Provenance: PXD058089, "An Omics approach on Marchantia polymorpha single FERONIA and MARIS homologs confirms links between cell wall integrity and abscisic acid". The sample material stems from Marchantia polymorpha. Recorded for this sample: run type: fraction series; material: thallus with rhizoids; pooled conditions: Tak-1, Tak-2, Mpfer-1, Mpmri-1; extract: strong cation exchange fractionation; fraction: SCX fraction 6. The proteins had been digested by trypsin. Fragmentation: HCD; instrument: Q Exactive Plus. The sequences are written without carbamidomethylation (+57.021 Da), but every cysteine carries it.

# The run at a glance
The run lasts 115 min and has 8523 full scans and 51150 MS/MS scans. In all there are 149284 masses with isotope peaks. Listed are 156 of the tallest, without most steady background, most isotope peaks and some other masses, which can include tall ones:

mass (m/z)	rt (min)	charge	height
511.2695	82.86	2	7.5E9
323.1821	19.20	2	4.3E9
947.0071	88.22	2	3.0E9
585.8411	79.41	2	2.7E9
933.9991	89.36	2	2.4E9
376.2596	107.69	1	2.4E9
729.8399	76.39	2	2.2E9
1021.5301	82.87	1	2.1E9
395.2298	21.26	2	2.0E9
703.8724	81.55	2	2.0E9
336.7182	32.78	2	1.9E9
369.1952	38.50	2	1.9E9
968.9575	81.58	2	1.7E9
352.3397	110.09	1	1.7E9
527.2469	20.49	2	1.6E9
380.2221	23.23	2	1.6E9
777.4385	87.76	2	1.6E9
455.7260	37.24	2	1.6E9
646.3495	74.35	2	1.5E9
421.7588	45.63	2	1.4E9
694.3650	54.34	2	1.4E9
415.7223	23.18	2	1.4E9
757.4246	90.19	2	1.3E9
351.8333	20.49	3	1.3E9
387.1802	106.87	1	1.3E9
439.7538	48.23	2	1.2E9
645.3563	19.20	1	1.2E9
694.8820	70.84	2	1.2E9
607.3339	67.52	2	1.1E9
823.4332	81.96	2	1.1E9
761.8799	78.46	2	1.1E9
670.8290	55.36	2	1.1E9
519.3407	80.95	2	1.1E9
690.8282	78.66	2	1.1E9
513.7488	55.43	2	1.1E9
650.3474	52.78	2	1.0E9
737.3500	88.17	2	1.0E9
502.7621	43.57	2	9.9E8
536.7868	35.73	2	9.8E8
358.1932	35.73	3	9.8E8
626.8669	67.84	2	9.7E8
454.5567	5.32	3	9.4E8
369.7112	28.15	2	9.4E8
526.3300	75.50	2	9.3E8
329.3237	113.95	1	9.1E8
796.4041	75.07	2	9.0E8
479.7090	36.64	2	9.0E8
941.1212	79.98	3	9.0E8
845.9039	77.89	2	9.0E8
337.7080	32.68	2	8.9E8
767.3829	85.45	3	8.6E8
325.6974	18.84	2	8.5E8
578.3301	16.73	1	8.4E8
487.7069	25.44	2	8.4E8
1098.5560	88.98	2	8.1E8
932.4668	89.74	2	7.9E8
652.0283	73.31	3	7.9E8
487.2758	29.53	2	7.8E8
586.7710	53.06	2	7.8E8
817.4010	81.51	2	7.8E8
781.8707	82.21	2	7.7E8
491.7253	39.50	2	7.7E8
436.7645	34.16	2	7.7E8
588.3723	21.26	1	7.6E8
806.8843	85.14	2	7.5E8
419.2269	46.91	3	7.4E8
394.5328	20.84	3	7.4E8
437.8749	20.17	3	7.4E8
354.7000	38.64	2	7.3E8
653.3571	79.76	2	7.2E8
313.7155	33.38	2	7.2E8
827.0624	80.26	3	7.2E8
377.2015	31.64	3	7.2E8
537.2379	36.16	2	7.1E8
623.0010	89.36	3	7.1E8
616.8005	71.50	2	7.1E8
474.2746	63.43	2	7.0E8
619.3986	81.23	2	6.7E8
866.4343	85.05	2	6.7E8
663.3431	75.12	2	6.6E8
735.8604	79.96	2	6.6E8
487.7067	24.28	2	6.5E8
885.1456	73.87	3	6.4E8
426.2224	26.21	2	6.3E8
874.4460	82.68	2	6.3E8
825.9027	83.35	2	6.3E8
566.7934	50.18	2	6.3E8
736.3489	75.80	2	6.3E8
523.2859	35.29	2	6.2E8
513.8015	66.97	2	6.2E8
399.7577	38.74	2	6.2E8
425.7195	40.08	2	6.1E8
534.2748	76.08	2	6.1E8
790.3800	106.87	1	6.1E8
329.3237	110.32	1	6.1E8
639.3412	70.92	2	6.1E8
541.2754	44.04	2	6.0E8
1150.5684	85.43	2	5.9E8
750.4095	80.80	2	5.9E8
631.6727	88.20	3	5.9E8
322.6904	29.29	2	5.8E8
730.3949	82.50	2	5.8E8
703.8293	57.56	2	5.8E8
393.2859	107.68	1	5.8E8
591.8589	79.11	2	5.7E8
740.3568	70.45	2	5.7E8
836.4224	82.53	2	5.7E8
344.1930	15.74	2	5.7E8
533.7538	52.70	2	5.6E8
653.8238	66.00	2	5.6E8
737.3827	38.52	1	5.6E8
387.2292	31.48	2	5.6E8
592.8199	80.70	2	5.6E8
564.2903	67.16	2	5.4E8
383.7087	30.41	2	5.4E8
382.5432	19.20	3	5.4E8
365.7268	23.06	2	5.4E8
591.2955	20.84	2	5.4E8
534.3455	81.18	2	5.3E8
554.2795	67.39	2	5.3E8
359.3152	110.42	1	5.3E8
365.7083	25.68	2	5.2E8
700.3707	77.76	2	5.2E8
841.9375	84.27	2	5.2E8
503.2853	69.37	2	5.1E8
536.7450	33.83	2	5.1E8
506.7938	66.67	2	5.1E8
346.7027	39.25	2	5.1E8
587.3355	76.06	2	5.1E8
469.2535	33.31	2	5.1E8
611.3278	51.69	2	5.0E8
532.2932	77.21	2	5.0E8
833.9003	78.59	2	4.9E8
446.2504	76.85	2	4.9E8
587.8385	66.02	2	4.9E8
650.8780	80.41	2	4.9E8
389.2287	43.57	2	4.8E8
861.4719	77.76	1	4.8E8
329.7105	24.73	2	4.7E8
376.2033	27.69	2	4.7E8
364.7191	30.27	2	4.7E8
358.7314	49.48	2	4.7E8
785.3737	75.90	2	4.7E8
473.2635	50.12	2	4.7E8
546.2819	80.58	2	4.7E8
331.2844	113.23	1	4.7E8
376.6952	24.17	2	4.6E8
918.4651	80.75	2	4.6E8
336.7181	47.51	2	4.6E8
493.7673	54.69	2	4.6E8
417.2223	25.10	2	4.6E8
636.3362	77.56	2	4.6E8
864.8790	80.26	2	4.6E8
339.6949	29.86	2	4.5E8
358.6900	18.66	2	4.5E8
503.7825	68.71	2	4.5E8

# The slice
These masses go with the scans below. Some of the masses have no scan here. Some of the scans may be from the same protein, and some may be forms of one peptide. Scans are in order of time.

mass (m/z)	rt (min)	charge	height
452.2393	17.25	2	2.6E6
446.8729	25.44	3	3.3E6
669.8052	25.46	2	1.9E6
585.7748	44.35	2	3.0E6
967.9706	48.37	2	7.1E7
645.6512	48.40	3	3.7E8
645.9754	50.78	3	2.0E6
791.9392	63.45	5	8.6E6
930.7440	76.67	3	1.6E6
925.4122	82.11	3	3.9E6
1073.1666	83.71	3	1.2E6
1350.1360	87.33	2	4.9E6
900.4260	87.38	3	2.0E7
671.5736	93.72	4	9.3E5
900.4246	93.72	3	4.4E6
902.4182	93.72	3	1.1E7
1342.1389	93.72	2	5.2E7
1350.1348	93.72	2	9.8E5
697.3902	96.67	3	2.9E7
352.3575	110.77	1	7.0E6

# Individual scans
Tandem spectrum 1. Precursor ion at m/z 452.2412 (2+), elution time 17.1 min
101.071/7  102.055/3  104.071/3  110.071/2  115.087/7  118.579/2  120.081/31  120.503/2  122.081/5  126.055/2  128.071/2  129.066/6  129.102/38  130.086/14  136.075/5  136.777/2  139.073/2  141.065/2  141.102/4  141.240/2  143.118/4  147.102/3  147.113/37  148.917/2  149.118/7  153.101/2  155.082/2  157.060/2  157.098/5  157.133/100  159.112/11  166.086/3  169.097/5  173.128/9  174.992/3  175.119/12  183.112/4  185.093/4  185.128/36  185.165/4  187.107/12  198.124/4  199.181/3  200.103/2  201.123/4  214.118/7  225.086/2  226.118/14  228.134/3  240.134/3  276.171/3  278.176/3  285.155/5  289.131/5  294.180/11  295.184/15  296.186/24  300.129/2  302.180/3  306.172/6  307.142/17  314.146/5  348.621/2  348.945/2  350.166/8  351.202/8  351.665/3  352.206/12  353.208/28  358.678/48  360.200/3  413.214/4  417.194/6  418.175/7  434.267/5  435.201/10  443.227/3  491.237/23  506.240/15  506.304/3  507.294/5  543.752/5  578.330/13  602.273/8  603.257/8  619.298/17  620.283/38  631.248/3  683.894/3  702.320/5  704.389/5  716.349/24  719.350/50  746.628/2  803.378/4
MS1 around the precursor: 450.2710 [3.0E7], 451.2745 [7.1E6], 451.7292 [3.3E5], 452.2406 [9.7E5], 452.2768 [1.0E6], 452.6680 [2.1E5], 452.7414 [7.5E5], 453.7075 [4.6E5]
First choice: AIVNAQCK
ID confidence: very strong, 99%
Explained peaks:
mz,ion
157.133,a2
719.350,y6
620.283,y5
129.102,y1-H2O
147.113,y1
185.128,b2
307.142,y2
506.240,y4
130.086,y1-NH3
435.201,y3
603.257,y5-NH3
101.071,immonium Q
418.175,y3-NH3
417.194,y3-H2O
285.155,VNA internal
314.146,NAQ internal
289.131,y2-H2O
702.320,y6-NH3
413.214,VNAQ internal
351.665,y6-NH3 2+

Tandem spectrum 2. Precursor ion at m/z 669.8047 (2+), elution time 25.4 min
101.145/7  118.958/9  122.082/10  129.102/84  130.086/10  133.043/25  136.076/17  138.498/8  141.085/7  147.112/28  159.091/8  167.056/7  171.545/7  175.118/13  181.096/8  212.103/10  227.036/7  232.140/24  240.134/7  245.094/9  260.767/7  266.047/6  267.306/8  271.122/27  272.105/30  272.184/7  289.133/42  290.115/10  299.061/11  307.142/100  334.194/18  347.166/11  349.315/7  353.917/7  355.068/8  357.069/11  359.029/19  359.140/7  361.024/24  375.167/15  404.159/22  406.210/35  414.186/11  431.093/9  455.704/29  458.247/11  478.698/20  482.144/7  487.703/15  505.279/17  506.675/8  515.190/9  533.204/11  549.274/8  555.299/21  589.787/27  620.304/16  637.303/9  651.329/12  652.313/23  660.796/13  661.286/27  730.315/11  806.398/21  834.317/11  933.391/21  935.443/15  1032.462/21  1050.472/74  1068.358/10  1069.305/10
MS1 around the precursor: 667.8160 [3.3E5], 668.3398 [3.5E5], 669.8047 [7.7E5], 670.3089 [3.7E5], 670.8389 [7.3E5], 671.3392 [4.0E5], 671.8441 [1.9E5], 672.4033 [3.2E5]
First choice: CKDESVDVVCK
ID confidence: very strong, 99%
Explained peaks:
mz,ion
307.142,y2
129.102,y1-H2O
1050.472,y9
289.133,b2
406.210,y3
272.105,b2-NH3
147.112,y1
661.286,precursor-NH3 2+
271.122,b2-H2O
589.787,y10 2+
133.043,a1
404.159,b3
1032.462,b9
806.398,y7
933.391,b8
505.279,y4
620.304,y5
935.443,y8
660.796,precursor-H2O 2+
834.317,b7
533.204,b4
290.115,y2-NH3
130.086,y1-NH3
515.190,b4-H2O

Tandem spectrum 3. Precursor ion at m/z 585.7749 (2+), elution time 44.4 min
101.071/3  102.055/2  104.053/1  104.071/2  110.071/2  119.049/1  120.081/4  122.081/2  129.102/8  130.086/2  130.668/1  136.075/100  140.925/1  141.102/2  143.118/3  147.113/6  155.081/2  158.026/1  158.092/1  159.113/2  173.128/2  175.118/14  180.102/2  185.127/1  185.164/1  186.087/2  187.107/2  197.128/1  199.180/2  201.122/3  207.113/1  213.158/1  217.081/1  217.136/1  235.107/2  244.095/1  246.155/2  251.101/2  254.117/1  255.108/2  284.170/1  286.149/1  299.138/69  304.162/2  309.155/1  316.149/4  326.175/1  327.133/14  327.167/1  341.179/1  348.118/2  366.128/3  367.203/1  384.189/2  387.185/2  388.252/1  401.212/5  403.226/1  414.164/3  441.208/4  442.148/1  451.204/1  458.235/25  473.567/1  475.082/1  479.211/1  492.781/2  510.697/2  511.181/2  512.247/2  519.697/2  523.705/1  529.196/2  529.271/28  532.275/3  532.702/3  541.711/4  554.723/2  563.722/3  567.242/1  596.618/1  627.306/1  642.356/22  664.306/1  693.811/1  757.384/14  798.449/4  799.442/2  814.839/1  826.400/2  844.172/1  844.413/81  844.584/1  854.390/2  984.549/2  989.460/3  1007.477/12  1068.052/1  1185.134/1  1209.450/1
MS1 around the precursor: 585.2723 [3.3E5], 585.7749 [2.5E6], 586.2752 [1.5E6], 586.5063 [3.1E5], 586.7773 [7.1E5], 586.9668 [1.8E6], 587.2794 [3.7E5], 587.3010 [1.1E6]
First choice: YYSDLAGPER
ID confidence: very strong, 99%
Explained peaks:
mz,ion
136.075,immonium Y
844.413,y8
299.138,a2
529.271,y5
458.235,y4
642.356,y6
757.384,y7
175.118,y1
327.133,b2
1007.477,y9
401.212,y3
441.208,y4-NH3
316.149,SDL internal
366.128,YSD internal
989.460,y9-H2O
414.164,b3
826.400,y8-H2O
102.055,immonium E
529.196,b4
348.118,YSD-H2O internal
512.247,y5-NH3
384.189,y3-NH3
155.081,GP internal
304.162,y2
387.185,SDLA internal
251.101,YS internal
511.181,b4-H2O
158.092,y1-NH3
286.149,y2-H2O
479.211,YSDL internal
185.127,LA internal

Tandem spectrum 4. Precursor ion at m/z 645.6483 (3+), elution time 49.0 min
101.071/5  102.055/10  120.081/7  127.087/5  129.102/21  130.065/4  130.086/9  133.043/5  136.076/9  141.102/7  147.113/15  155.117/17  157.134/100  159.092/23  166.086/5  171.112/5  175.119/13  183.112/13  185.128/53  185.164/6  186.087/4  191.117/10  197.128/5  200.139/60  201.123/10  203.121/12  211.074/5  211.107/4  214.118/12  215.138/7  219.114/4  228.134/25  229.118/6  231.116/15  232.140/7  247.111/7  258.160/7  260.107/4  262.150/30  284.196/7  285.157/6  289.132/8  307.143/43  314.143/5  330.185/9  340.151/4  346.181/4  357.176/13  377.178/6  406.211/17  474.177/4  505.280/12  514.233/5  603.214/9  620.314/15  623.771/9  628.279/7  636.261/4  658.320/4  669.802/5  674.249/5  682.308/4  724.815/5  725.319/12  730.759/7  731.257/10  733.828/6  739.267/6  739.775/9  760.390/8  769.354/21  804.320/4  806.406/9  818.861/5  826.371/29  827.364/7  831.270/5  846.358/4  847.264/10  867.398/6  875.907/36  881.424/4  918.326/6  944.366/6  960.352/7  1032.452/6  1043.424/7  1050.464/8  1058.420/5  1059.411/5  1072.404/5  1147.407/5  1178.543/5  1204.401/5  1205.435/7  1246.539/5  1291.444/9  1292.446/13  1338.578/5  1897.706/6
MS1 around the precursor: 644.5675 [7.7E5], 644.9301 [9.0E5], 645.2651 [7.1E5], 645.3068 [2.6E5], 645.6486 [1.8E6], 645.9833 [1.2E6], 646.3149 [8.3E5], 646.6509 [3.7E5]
Relative to scan 2, the neutral mass is about 596.33 Da heavier. Recurring here: scan 2's y1, y2, y3, y4, y5, y7 and y9.
First choice: AIVNAQCKDESVDVVCK
ID confidence: very strong, 99%
Explained peaks:
mz,ion
157.134,a2
185.128,b2
307.143,y2
875.907,y15 2+
826.371,y14 2+
769.354,y13 2+
129.102,y1-H2O
406.211,y3
620.314,y5
147.113,y1
505.280,y4
725.319,y12-NH3 2+
102.055,immonium E
130.086,y1-NH3
806.406,y7
289.132,y2-H2O
1050.464,y9
284.196,b3
733.828,y12 2+
285.157,VNA internal
867.398,y15-NH3 2+
669.802,y11 2+
133.043,immonium C(cam)
101.071,immonium Q
314.143,NAQ internal
474.177,NAQC internal
658.320,b12 2+
Probably co-isolated: NIEVWSGNDDECHDSR (3+), giving y1 175.119, b2 228.134, y2 262.150, b3 357.176, y3 377.178, y4 514.233, y9 1147.407

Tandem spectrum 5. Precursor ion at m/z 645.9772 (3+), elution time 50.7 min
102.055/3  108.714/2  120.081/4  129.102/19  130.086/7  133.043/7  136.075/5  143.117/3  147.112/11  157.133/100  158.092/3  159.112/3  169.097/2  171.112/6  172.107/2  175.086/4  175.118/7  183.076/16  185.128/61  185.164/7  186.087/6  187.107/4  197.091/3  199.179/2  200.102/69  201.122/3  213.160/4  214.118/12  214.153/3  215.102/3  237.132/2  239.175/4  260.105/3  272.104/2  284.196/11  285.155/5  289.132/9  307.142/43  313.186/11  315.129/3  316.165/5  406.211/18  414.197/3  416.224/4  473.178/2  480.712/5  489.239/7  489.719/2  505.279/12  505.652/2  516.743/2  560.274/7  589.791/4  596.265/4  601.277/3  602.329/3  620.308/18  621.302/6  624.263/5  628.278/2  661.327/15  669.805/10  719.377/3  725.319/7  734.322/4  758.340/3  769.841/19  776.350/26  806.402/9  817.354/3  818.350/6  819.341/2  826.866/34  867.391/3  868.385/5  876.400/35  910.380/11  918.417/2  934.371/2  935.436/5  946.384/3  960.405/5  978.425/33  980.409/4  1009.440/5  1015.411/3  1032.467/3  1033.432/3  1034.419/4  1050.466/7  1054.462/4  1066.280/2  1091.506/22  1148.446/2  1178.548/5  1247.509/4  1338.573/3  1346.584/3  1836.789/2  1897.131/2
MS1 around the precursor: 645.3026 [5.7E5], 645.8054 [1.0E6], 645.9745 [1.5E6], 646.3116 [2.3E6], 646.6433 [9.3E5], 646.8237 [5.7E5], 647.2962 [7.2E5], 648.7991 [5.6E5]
Compared with scan 4, the neutral mass is about 0.99 Da heavier. Recurring here: scan 4's y1, y2, y3, y4, y5, y7, y9 and y11 2+. Shifted by that mass, divided by the ion's charge: that scan's y12 2+ to 734.322, y13 2+ to 769.841, y14 2+ to 826.866, y15 2+ to 876.400.
First choice: AIVNAQ(deam)CKDESVDVVCK
ID confidence: very strong, 98%
Explained peaks:
mz,ion
157.133,a2
185.128,b2
307.142,y2
876.400,y15 2+
826.866,y14 2+
769.841,y13 2+
129.102,y1-H2O
620.308,y5
406.211,y3
214.118,VN internal
505.279,y4
284.196,b3
147.112,y1
669.805,y11 2+
289.132,y2-H2O
806.402,y7
725.319,y12-H2O 2+
185.164,IV-CO internal
130.086,y1-NH3
1050.466,y9
133.043,immonium C(cam)
186.087,NA internal
818.350,y14-NH3 2+
935.436,y8
285.155,VNA internal
187.107,SV internal
734.322,y12 2+
213.160,IV internal
589.791,y10 2+
215.102,VD internal
102.055,immonium E
719.377,y6
260.105,VC internal
1033.432,y9-NH3
315.129,NAQ(deam) internal
159.112,SV-CO internal
414.197,VNAQ(deam) internal
758.340,b7
1032.467,y9-H2O
867.391,y15-H2O 2+
158.092,NA-CO internal
918.417,y8-NH3
169.097,SV-H2O internal
516.743,y9-H2O 2+

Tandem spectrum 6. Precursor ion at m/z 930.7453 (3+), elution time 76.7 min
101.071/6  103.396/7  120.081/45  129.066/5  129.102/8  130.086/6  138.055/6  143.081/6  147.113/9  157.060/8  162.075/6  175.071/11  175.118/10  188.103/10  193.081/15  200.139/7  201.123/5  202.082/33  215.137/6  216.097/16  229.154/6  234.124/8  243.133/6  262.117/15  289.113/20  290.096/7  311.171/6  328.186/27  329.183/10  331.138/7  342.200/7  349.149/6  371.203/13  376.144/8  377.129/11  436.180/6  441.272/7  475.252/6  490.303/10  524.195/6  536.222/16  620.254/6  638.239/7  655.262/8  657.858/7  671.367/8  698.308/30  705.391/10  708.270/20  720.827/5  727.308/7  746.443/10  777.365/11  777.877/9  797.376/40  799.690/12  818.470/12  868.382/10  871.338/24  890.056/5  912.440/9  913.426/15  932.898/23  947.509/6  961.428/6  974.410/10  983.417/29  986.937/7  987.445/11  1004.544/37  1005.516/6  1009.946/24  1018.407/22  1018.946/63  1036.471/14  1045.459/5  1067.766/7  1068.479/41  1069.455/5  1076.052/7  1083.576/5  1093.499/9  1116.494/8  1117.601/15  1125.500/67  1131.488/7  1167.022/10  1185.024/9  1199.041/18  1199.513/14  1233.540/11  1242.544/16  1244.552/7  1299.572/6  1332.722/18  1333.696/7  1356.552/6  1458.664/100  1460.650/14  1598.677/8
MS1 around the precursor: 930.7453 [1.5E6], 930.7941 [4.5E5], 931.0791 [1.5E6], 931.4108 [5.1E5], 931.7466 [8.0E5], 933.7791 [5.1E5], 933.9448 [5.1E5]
First choice: VRDPDDVPM(ox)AEDLEHETAVNFSNSS
ID confidence: very strong, 99%
Explained peaks:
mz,ion
1125.500,b20 2+
1018.946,b18 2+
120.081,b2-NH3 2+
1068.479,b19 2+
797.376,b7
202.082,SN internal
698.308,b6
983.417,b17 2+
1009.946,b18-H2O 2+
932.898,b16 2+
289.113,y3-H2O
1199.041,b21 2+
1242.544,b22 2+
193.081,y2
262.117,NF internal
371.203,b3
175.071,y2-H2O
1233.540,b22-H2O 2+
377.129,y4-NH3
974.410,b17-H2O 2+
868.382,b15 2+
655.262,y6
376.144,y4-H2O
1116.494,b20-H2O 2+
234.124,NF-CO internal
638.239,y6-NH3
331.138,NFS-H2O internal
290.096,y3-NH3
524.195,y5-NH3
243.133,LE internal
436.180,FSNS internal
215.137,LE-CO internal
349.149,NFS internal
1299.572,b23 2+

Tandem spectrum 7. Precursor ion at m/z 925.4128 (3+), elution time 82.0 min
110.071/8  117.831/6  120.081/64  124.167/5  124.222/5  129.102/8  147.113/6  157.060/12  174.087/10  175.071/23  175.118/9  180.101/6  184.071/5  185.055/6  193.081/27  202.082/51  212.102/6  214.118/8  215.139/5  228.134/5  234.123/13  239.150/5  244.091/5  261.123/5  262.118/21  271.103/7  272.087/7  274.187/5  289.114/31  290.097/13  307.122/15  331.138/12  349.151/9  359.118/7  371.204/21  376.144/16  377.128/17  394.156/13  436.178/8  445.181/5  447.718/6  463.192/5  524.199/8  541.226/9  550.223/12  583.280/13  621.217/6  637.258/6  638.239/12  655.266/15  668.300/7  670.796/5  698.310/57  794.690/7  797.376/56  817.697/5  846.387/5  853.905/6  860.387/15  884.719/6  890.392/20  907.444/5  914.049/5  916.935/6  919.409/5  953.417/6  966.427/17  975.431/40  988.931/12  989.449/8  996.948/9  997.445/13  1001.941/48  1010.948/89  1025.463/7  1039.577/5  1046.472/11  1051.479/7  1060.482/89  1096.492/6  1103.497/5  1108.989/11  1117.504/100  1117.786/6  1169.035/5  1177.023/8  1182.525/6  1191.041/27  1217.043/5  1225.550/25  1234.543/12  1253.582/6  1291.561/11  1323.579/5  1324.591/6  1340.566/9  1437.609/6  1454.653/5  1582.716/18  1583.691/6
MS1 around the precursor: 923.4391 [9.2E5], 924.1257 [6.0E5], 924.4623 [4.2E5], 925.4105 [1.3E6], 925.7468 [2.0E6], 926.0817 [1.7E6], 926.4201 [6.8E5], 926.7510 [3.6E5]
Against scan 6, this peptide measures about 16.00 Da lighter. Recurring here: scan 6's b3, b6, b7, y2 and y6. Shifted by that mass, divided by the ion's charge: that scan's b15 2+ to 860.387, b17 2+ to 975.431, b18 2+ to 1010.948, b19 2+ to 1060.482, b20 2+ to 1117.504.
First choice: VRDPDDVPMAEDLEHETAVNFSNSS
ID confidence: very strong, 99%
Explained peaks:
mz,ion
1117.504,b20 2+
1060.482,b19 2+
1010.948,b18 2+
120.081,b2-NH3 2+
698.310,b6
797.376,b7
202.082,SN internal
1001.941,b18-H2O 2+
975.431,b17 2+
289.114,y3-H2O
1191.041,b21 2+
193.081,y2
1225.550,b11
175.071,y2-H2O
262.118,NF internal
371.204,b3
1582.716,b14
966.427,b17-H2O 2+
377.128,y4-NH3
376.144,y4-H2O
307.122,y3
655.266,y6
860.387,b15 2+
583.280,b5
394.156,y4
234.123,NF-CO internal
290.097,y3-NH3
1234.543,b22 2+
638.239,y6-NH3
331.138,NFS-H2O internal
1291.561,b23 2+
1108.989,b20-NH3 2+
174.087,SN-CO internal
1340.566,b12
541.226,y5
349.151,NFS internal
214.118,VN internal
524.199,y5-NH3
110.071,immonium H
1025.463,b9
1051.479,b19-H2O 2+
1096.492,b10
637.258,y6-H2O
1182.525,b21-NH3 2+
447.718,b8 2+
670.796,b12 2+
463.192,NFSN internal
239.150,b2-NH3
919.409,precursor-H2O 3+
184.071,SN-H2O internal

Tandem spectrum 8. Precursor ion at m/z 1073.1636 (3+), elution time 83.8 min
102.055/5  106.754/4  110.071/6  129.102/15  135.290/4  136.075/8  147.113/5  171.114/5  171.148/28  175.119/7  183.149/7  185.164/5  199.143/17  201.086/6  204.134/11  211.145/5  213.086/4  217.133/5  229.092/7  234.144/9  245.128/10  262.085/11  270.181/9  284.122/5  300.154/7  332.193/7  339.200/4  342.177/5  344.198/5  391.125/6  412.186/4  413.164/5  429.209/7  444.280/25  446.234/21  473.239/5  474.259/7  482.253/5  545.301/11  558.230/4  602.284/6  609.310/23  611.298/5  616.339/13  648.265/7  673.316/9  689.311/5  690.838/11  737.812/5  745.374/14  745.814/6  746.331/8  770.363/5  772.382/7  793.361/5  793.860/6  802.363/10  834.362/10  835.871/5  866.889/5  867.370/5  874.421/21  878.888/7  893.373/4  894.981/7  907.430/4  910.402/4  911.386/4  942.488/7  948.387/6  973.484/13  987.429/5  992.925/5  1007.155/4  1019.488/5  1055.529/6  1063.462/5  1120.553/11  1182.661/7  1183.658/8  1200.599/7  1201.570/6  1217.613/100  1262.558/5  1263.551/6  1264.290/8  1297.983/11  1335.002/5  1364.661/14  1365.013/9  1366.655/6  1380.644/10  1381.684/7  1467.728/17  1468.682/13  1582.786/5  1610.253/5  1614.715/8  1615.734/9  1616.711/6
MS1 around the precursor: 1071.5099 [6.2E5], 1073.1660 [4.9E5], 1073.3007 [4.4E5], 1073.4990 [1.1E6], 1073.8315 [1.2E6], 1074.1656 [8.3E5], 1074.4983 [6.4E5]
First choice: TCEKESVNNSLNNLM(ox)SYPFVEEAVNQGK
ID confidence: very strong, 99%
Explained peaks:
mz,ion
1217.613,y11
609.310,y11 2+
874.421,y8
446.234,y4
1467.728,y13
129.102,y1-H2O
745.374,y7
616.339,y6
973.484,y9
204.134,y2
690.838,y12 2+
1120.553,y10
545.301,y5
262.085,b2
245.128,PF internal
802.363,b14 2+
834.362,b7
673.316,PFVEEA internal
1614.715,y14
136.075,immonium Y
332.193,y3
429.209,y4-NH3
229.092,NN internal
300.154,y6-NH3 2+
1200.599,y11-NH3
648.265,b5
201.086,EA internal
793.860,b14-NH3 2+
391.125,b3
745.814,b13 2+
948.387,b8
1263.551,b11 isotope
793.361,b14-H2O 2+
866.889,b15-H2O 2+
473.239,PFVE internal
342.177,LNN internal
1262.558,b11
147.113,y1
217.133,PF-CO internal
867.370,b15-NH3 2+
102.055,immonium E
910.402,b16-H2O 2+

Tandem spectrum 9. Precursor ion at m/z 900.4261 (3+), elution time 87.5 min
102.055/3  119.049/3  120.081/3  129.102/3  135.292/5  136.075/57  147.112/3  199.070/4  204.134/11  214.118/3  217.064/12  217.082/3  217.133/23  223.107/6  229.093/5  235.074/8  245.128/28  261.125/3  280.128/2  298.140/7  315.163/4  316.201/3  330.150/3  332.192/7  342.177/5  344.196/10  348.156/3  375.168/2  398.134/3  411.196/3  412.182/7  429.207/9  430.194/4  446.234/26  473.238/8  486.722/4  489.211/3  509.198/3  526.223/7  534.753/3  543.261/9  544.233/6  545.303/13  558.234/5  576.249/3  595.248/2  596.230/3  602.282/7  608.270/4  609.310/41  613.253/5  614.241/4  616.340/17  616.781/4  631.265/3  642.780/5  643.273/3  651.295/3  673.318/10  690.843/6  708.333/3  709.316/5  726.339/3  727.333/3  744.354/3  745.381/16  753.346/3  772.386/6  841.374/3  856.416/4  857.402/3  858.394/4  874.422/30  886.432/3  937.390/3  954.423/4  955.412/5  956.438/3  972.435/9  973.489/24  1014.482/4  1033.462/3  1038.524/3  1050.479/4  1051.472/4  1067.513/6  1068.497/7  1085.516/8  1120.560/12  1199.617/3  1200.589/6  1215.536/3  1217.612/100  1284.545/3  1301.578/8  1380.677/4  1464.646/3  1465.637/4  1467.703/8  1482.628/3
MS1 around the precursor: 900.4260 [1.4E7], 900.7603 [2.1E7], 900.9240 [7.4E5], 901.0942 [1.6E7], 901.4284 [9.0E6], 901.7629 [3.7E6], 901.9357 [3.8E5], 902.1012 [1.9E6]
Compared with scan 8, this peptide measures about 518.21 Da lighter. Recurring here: scan 8's y7, y8, y9, y10, y11, y11 2+, y12 2+ and y13. Shifted by that mass: that scan's b11 to 744.354 (b7 here).
First choice: ESVNNSLNNLM(ox)SYPFVEEAVNQGK
ID confidence: very strong, 99%
Explained peaks:
mz,ion
1217.612,y11
136.075,immonium Y
609.310,y11 2+
874.422,y8
245.128,PF internal
446.234,y4
973.489,y9
217.133,PF-CO internal
616.340,y6
745.381,y7
545.303,y5
1120.560,y10
217.064,M(ox)S-H2O internal
204.134,y2
344.196,PFV internal
673.318,PFVEEA internal
429.207,y4-NH3
972.435,b9
1467.703,y13
1085.516,b10
1301.578,b12-H2O
473.238,PFVE internal
235.074,M(ox)S internal
1068.497,b10-NH3
602.282,PFVEE internal
298.140,b3-H2O
412.182,b4-H2O
526.223,b5-H2O
332.192,y3
1200.589,y11-NH3
544.233,b5
1067.513,b10-H2O
690.843,y12 2+
955.412,b9-NH3
229.093,NN internal
613.253,b6-H2O
342.177,LNN internal
858.394,b8
199.070,b2-H2O
315.163,y3-NH3
954.423,b9-H2O
1465.637,b13-NH3
1380.677,y12
430.194,b4
614.241,b6-NH3
856.416,y8-H2O
214.118,VN internal
489.211,NNLM(ox) internal
261.125,LM(ox) internal
726.339,b7-H2O
398.134,M(ox)SY internal
217.082,b2
744.354,b7
120.081,immonium F
147.112,y1
631.265,b6
129.102,y1-H2O
330.150,LM(ox)S-H2O internal
1464.646,b13-H2O
348.156,LM(ox)S internal
102.055,a1
857.402,y8-NH3
841.374,b8-NH3
1215.536,b11-NH3
375.168,NLM(ox) internal

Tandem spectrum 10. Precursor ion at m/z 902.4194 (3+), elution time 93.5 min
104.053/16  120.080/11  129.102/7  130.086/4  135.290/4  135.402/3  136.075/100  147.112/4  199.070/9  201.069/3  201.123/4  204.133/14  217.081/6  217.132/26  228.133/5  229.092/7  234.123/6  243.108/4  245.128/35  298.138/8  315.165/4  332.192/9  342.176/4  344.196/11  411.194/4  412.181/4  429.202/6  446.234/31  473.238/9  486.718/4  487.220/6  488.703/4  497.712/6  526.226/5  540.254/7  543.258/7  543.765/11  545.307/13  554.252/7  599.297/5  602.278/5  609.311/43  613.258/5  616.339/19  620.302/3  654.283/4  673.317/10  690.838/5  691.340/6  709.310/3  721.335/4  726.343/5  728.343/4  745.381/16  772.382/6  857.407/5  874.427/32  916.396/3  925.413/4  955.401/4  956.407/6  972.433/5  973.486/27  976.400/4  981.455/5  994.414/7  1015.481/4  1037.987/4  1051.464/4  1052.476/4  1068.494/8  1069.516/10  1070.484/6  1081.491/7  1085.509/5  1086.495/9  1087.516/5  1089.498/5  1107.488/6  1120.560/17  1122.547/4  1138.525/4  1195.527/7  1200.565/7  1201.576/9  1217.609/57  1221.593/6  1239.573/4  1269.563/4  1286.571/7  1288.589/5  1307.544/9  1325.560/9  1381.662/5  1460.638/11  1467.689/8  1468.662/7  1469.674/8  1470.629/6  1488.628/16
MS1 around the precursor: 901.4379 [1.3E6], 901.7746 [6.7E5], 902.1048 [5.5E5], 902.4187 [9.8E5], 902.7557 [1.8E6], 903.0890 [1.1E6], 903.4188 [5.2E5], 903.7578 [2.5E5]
First choice: no peptide assigned

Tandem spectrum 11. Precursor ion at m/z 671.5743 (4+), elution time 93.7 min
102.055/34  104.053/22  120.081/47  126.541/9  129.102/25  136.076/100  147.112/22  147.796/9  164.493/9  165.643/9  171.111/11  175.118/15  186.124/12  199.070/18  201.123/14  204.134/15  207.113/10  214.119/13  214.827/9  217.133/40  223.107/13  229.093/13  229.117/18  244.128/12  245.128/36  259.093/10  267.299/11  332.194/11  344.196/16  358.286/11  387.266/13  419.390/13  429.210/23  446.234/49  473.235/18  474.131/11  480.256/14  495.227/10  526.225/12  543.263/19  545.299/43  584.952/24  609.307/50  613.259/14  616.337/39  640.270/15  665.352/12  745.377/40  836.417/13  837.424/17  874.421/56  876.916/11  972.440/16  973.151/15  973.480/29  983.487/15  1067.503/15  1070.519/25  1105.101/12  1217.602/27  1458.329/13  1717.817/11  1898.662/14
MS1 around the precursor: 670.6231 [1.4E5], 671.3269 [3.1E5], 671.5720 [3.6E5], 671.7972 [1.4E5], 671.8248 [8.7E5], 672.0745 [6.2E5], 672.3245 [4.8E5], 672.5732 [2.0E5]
Relative to scan 9, the neutral mass is about 15.99 Da lighter. Shared peaks include that scan's y4, y5, y6, y7, y8, y9, y11 and y11 2+.
First choice: ESVNNSLNNLMSYPFVEEAVNQGK
ID confidence: very strong, 99%
Explained peaks:
mz,ion
136.076,immonium Y
874.421,y8
609.307,y11 2+
446.234,y4
120.081,immonium F
545.299,y5
745.377,y7
616.337,y6
245.128,LM internal
102.055,a1
973.480,y9
1217.602,y11
129.102,y1-H2O
1070.519,y19 2+
429.210,y4-NH3
147.112,y1
104.053,immonium M
229.117,VE internal
199.070,b2-H2O
473.235,PFVE internal
972.440,b9
344.196,PFV internal
1067.503,b10-H2O
204.134,y2
201.123,SL internal
613.259,b6-H2O
229.093,NN internal
214.119,VN internal
526.225,b5-H2O
186.124,y2-H2O
332.194,y3
171.111,AV internal
495.227,LMSY internal
259.093,EE internal

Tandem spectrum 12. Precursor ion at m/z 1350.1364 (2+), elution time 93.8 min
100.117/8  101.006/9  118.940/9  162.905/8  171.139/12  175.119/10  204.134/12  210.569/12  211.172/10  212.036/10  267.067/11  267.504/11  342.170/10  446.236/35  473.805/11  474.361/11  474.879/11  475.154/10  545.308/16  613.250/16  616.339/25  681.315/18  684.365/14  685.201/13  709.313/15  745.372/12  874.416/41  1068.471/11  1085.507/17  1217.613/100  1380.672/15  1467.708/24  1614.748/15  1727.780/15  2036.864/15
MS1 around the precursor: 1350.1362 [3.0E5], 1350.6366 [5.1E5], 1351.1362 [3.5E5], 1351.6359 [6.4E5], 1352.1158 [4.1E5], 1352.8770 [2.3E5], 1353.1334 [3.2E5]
The same neutral mass as scan 9, in a different charge state, but 6 min later. Shared peaks include that scan's y4, y5, y6, y7, y8, y11, y12 and y13.
First choice: ESVNNSLNNLM(ox)SYPFVEEAVNQGK
ID confidence: strong, 90%
Explained peaks:
mz,ion
1217.613,y11
874.416,y8
446.236,y4
616.339,y6
1467.708,y13
1085.507,b10
613.250,b6-H2O
545.308,y5
1614.748,y14
1380.672,y12
204.134,y2
745.372,y7

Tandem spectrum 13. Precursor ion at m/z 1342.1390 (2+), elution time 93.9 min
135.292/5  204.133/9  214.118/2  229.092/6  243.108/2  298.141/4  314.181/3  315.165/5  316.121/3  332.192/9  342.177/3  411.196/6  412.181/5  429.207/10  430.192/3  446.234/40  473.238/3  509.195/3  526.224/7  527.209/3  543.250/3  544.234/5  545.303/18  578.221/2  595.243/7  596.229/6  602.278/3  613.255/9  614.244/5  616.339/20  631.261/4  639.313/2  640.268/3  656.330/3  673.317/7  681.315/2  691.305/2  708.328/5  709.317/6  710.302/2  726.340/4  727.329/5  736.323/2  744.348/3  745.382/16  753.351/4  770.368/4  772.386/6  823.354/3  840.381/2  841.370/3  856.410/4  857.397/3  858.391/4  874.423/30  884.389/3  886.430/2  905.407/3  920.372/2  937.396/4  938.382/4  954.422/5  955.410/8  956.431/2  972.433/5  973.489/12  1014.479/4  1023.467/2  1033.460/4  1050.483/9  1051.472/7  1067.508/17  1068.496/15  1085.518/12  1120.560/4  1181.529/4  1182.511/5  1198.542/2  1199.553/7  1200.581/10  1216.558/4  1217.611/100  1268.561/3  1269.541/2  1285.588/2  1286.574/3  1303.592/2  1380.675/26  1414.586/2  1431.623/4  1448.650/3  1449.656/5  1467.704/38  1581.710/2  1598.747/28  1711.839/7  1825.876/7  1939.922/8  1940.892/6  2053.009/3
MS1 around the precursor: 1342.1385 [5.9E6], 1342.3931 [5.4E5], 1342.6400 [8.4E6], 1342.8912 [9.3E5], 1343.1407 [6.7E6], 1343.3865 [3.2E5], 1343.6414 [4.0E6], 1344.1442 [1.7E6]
The same neutral mass as scan 11, at another charge and at about the same time. Recurring here: that scan's y3, y4, y5, y6, y7, y8, y9 and y11.
First choice: ESVNNSLNNLMSYPFVEEAVNQGK
ID confidence: very strong, 99%
Explained peaks:
mz,ion
1217.611,y11
446.234,y4
1467.704,y13
874.423,y8
1598.747,y14
1380.675,y12
616.339,y6
545.303,y5
1067.508,b10-H2O
745.382,y7
1068.496,b10-NH3
1085.518,b10
973.489,y9
429.207,y4-NH3
1200.581,y11-NH3
204.133,y2
613.255,b6-H2O
332.192,y3
1939.922,y17
955.410,b9-NH3
1825.876,y16
526.224,b5-H2O
1711.839,y15
673.317,PFVEEA internal
229.092,NN internal
315.165,y3-NH3
972.433,b9
412.181,b4-H2O
727.329,b7-NH3
544.234,b5
1449.656,b13-H2O isotope
954.422,b9-H2O
614.244,b6-NH3
1216.558,b11
726.340,b7-H2O
1120.560,y10
298.141,b3-H2O
858.391,b8
856.410,y15 2+
631.261,b6
342.177,LNN internal
744.348,b7
857.397,y8-NH3
602.278,PFVEE internal
1448.650,b13-H2O
473.238,PFVE internal
1286.574,b12-NH3
314.181,y3-H2O
841.370,b8-NH3
430.192,b4
527.209,b5-NH3
2053.009,y18
1198.542,b11-H2O
243.108,NQ internal
1285.588,b12-H2O
840.381,b8-H2O
1581.710,y14-NH3
1303.592,b12
214.118,VN internal

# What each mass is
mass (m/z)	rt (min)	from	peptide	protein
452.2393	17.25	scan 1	AIVNAQCK	Carbonic anhydrase (A0AAF6BPH0)
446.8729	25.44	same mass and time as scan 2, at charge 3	CKDESVDVVCK	Carbonic anhydrase (A0AAF6BPH0)
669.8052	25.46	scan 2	CKDESVDVVCK	Carbonic anhydrase (A0AAF6BPH0)
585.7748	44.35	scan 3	YYSDLAGPER	Uncharacterized protein (A0A176W573)
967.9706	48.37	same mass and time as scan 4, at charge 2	AIVNAQCKDESVDVVCK	Carbonic anhydrase (A0AAF6BPH0)
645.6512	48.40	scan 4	AIVNAQCKDESVDVVCK	Carbonic anhydrase (A0AAF6BPH0)
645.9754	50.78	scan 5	AIVNAQ(deam)CKDESVDVVCK	Carbonic anhydrase (A0AAF6BPH0)
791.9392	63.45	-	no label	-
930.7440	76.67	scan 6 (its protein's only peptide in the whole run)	VRDPDDVPM(ox)AEDLEHETAVNFSNSS	Fungal lipase-type domain-containing protein (A0A176W815) (rests on one peptide)
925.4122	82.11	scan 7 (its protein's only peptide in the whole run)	VRDPDDVPMAEDLEHETAVNFSNSS	Fungal lipase-type domain-containing protein (A0A176W815) (rests on one peptide)
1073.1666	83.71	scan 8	TCEKESVNNSLNNLM(ox)SYPFVEEAVNQGK	Carbonic anhydrase (A0AAF6BPH0)
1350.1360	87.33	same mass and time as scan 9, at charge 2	ESVNNSLNNLM(ox)SYPFVEEAVNQGK	Carbonic anhydrase (A0AAF6BPH0)
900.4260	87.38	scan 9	ESVNNSLNNLM(ox)SYPFVEEAVNQGK	Carbonic anhydrase (A0AAF6BPH0)
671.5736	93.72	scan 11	ESVNNSLNNLMSYPFVEEAVNQGK	Carbonic anhydrase (A0AAF6BPH0)
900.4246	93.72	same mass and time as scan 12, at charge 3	ESVNNSLNNLM(ox)SYPFVEEAVNQGK	Carbonic anhydrase (A0AAF6BPH0)
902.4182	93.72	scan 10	no label	-
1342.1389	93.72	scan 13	ESVNNSLNNLMSYPFVEEAVNQGK	Carbonic anhydrase (A0AAF6BPH0)
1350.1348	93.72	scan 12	ESVNNSLNNLM(ox)SYPFVEEAVNQGK	Carbonic anhydrase (A0AAF6BPH0)
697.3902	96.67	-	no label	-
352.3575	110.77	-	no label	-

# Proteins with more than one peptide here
- Scans 1, 2, 4, 5, 8, 9, 11, 12 and 13: 5 peptides of Carbonic anhydrase (Mp_6g07320, A0AAF6BPH0). These scans cover residues 186-230 of its 254 residues.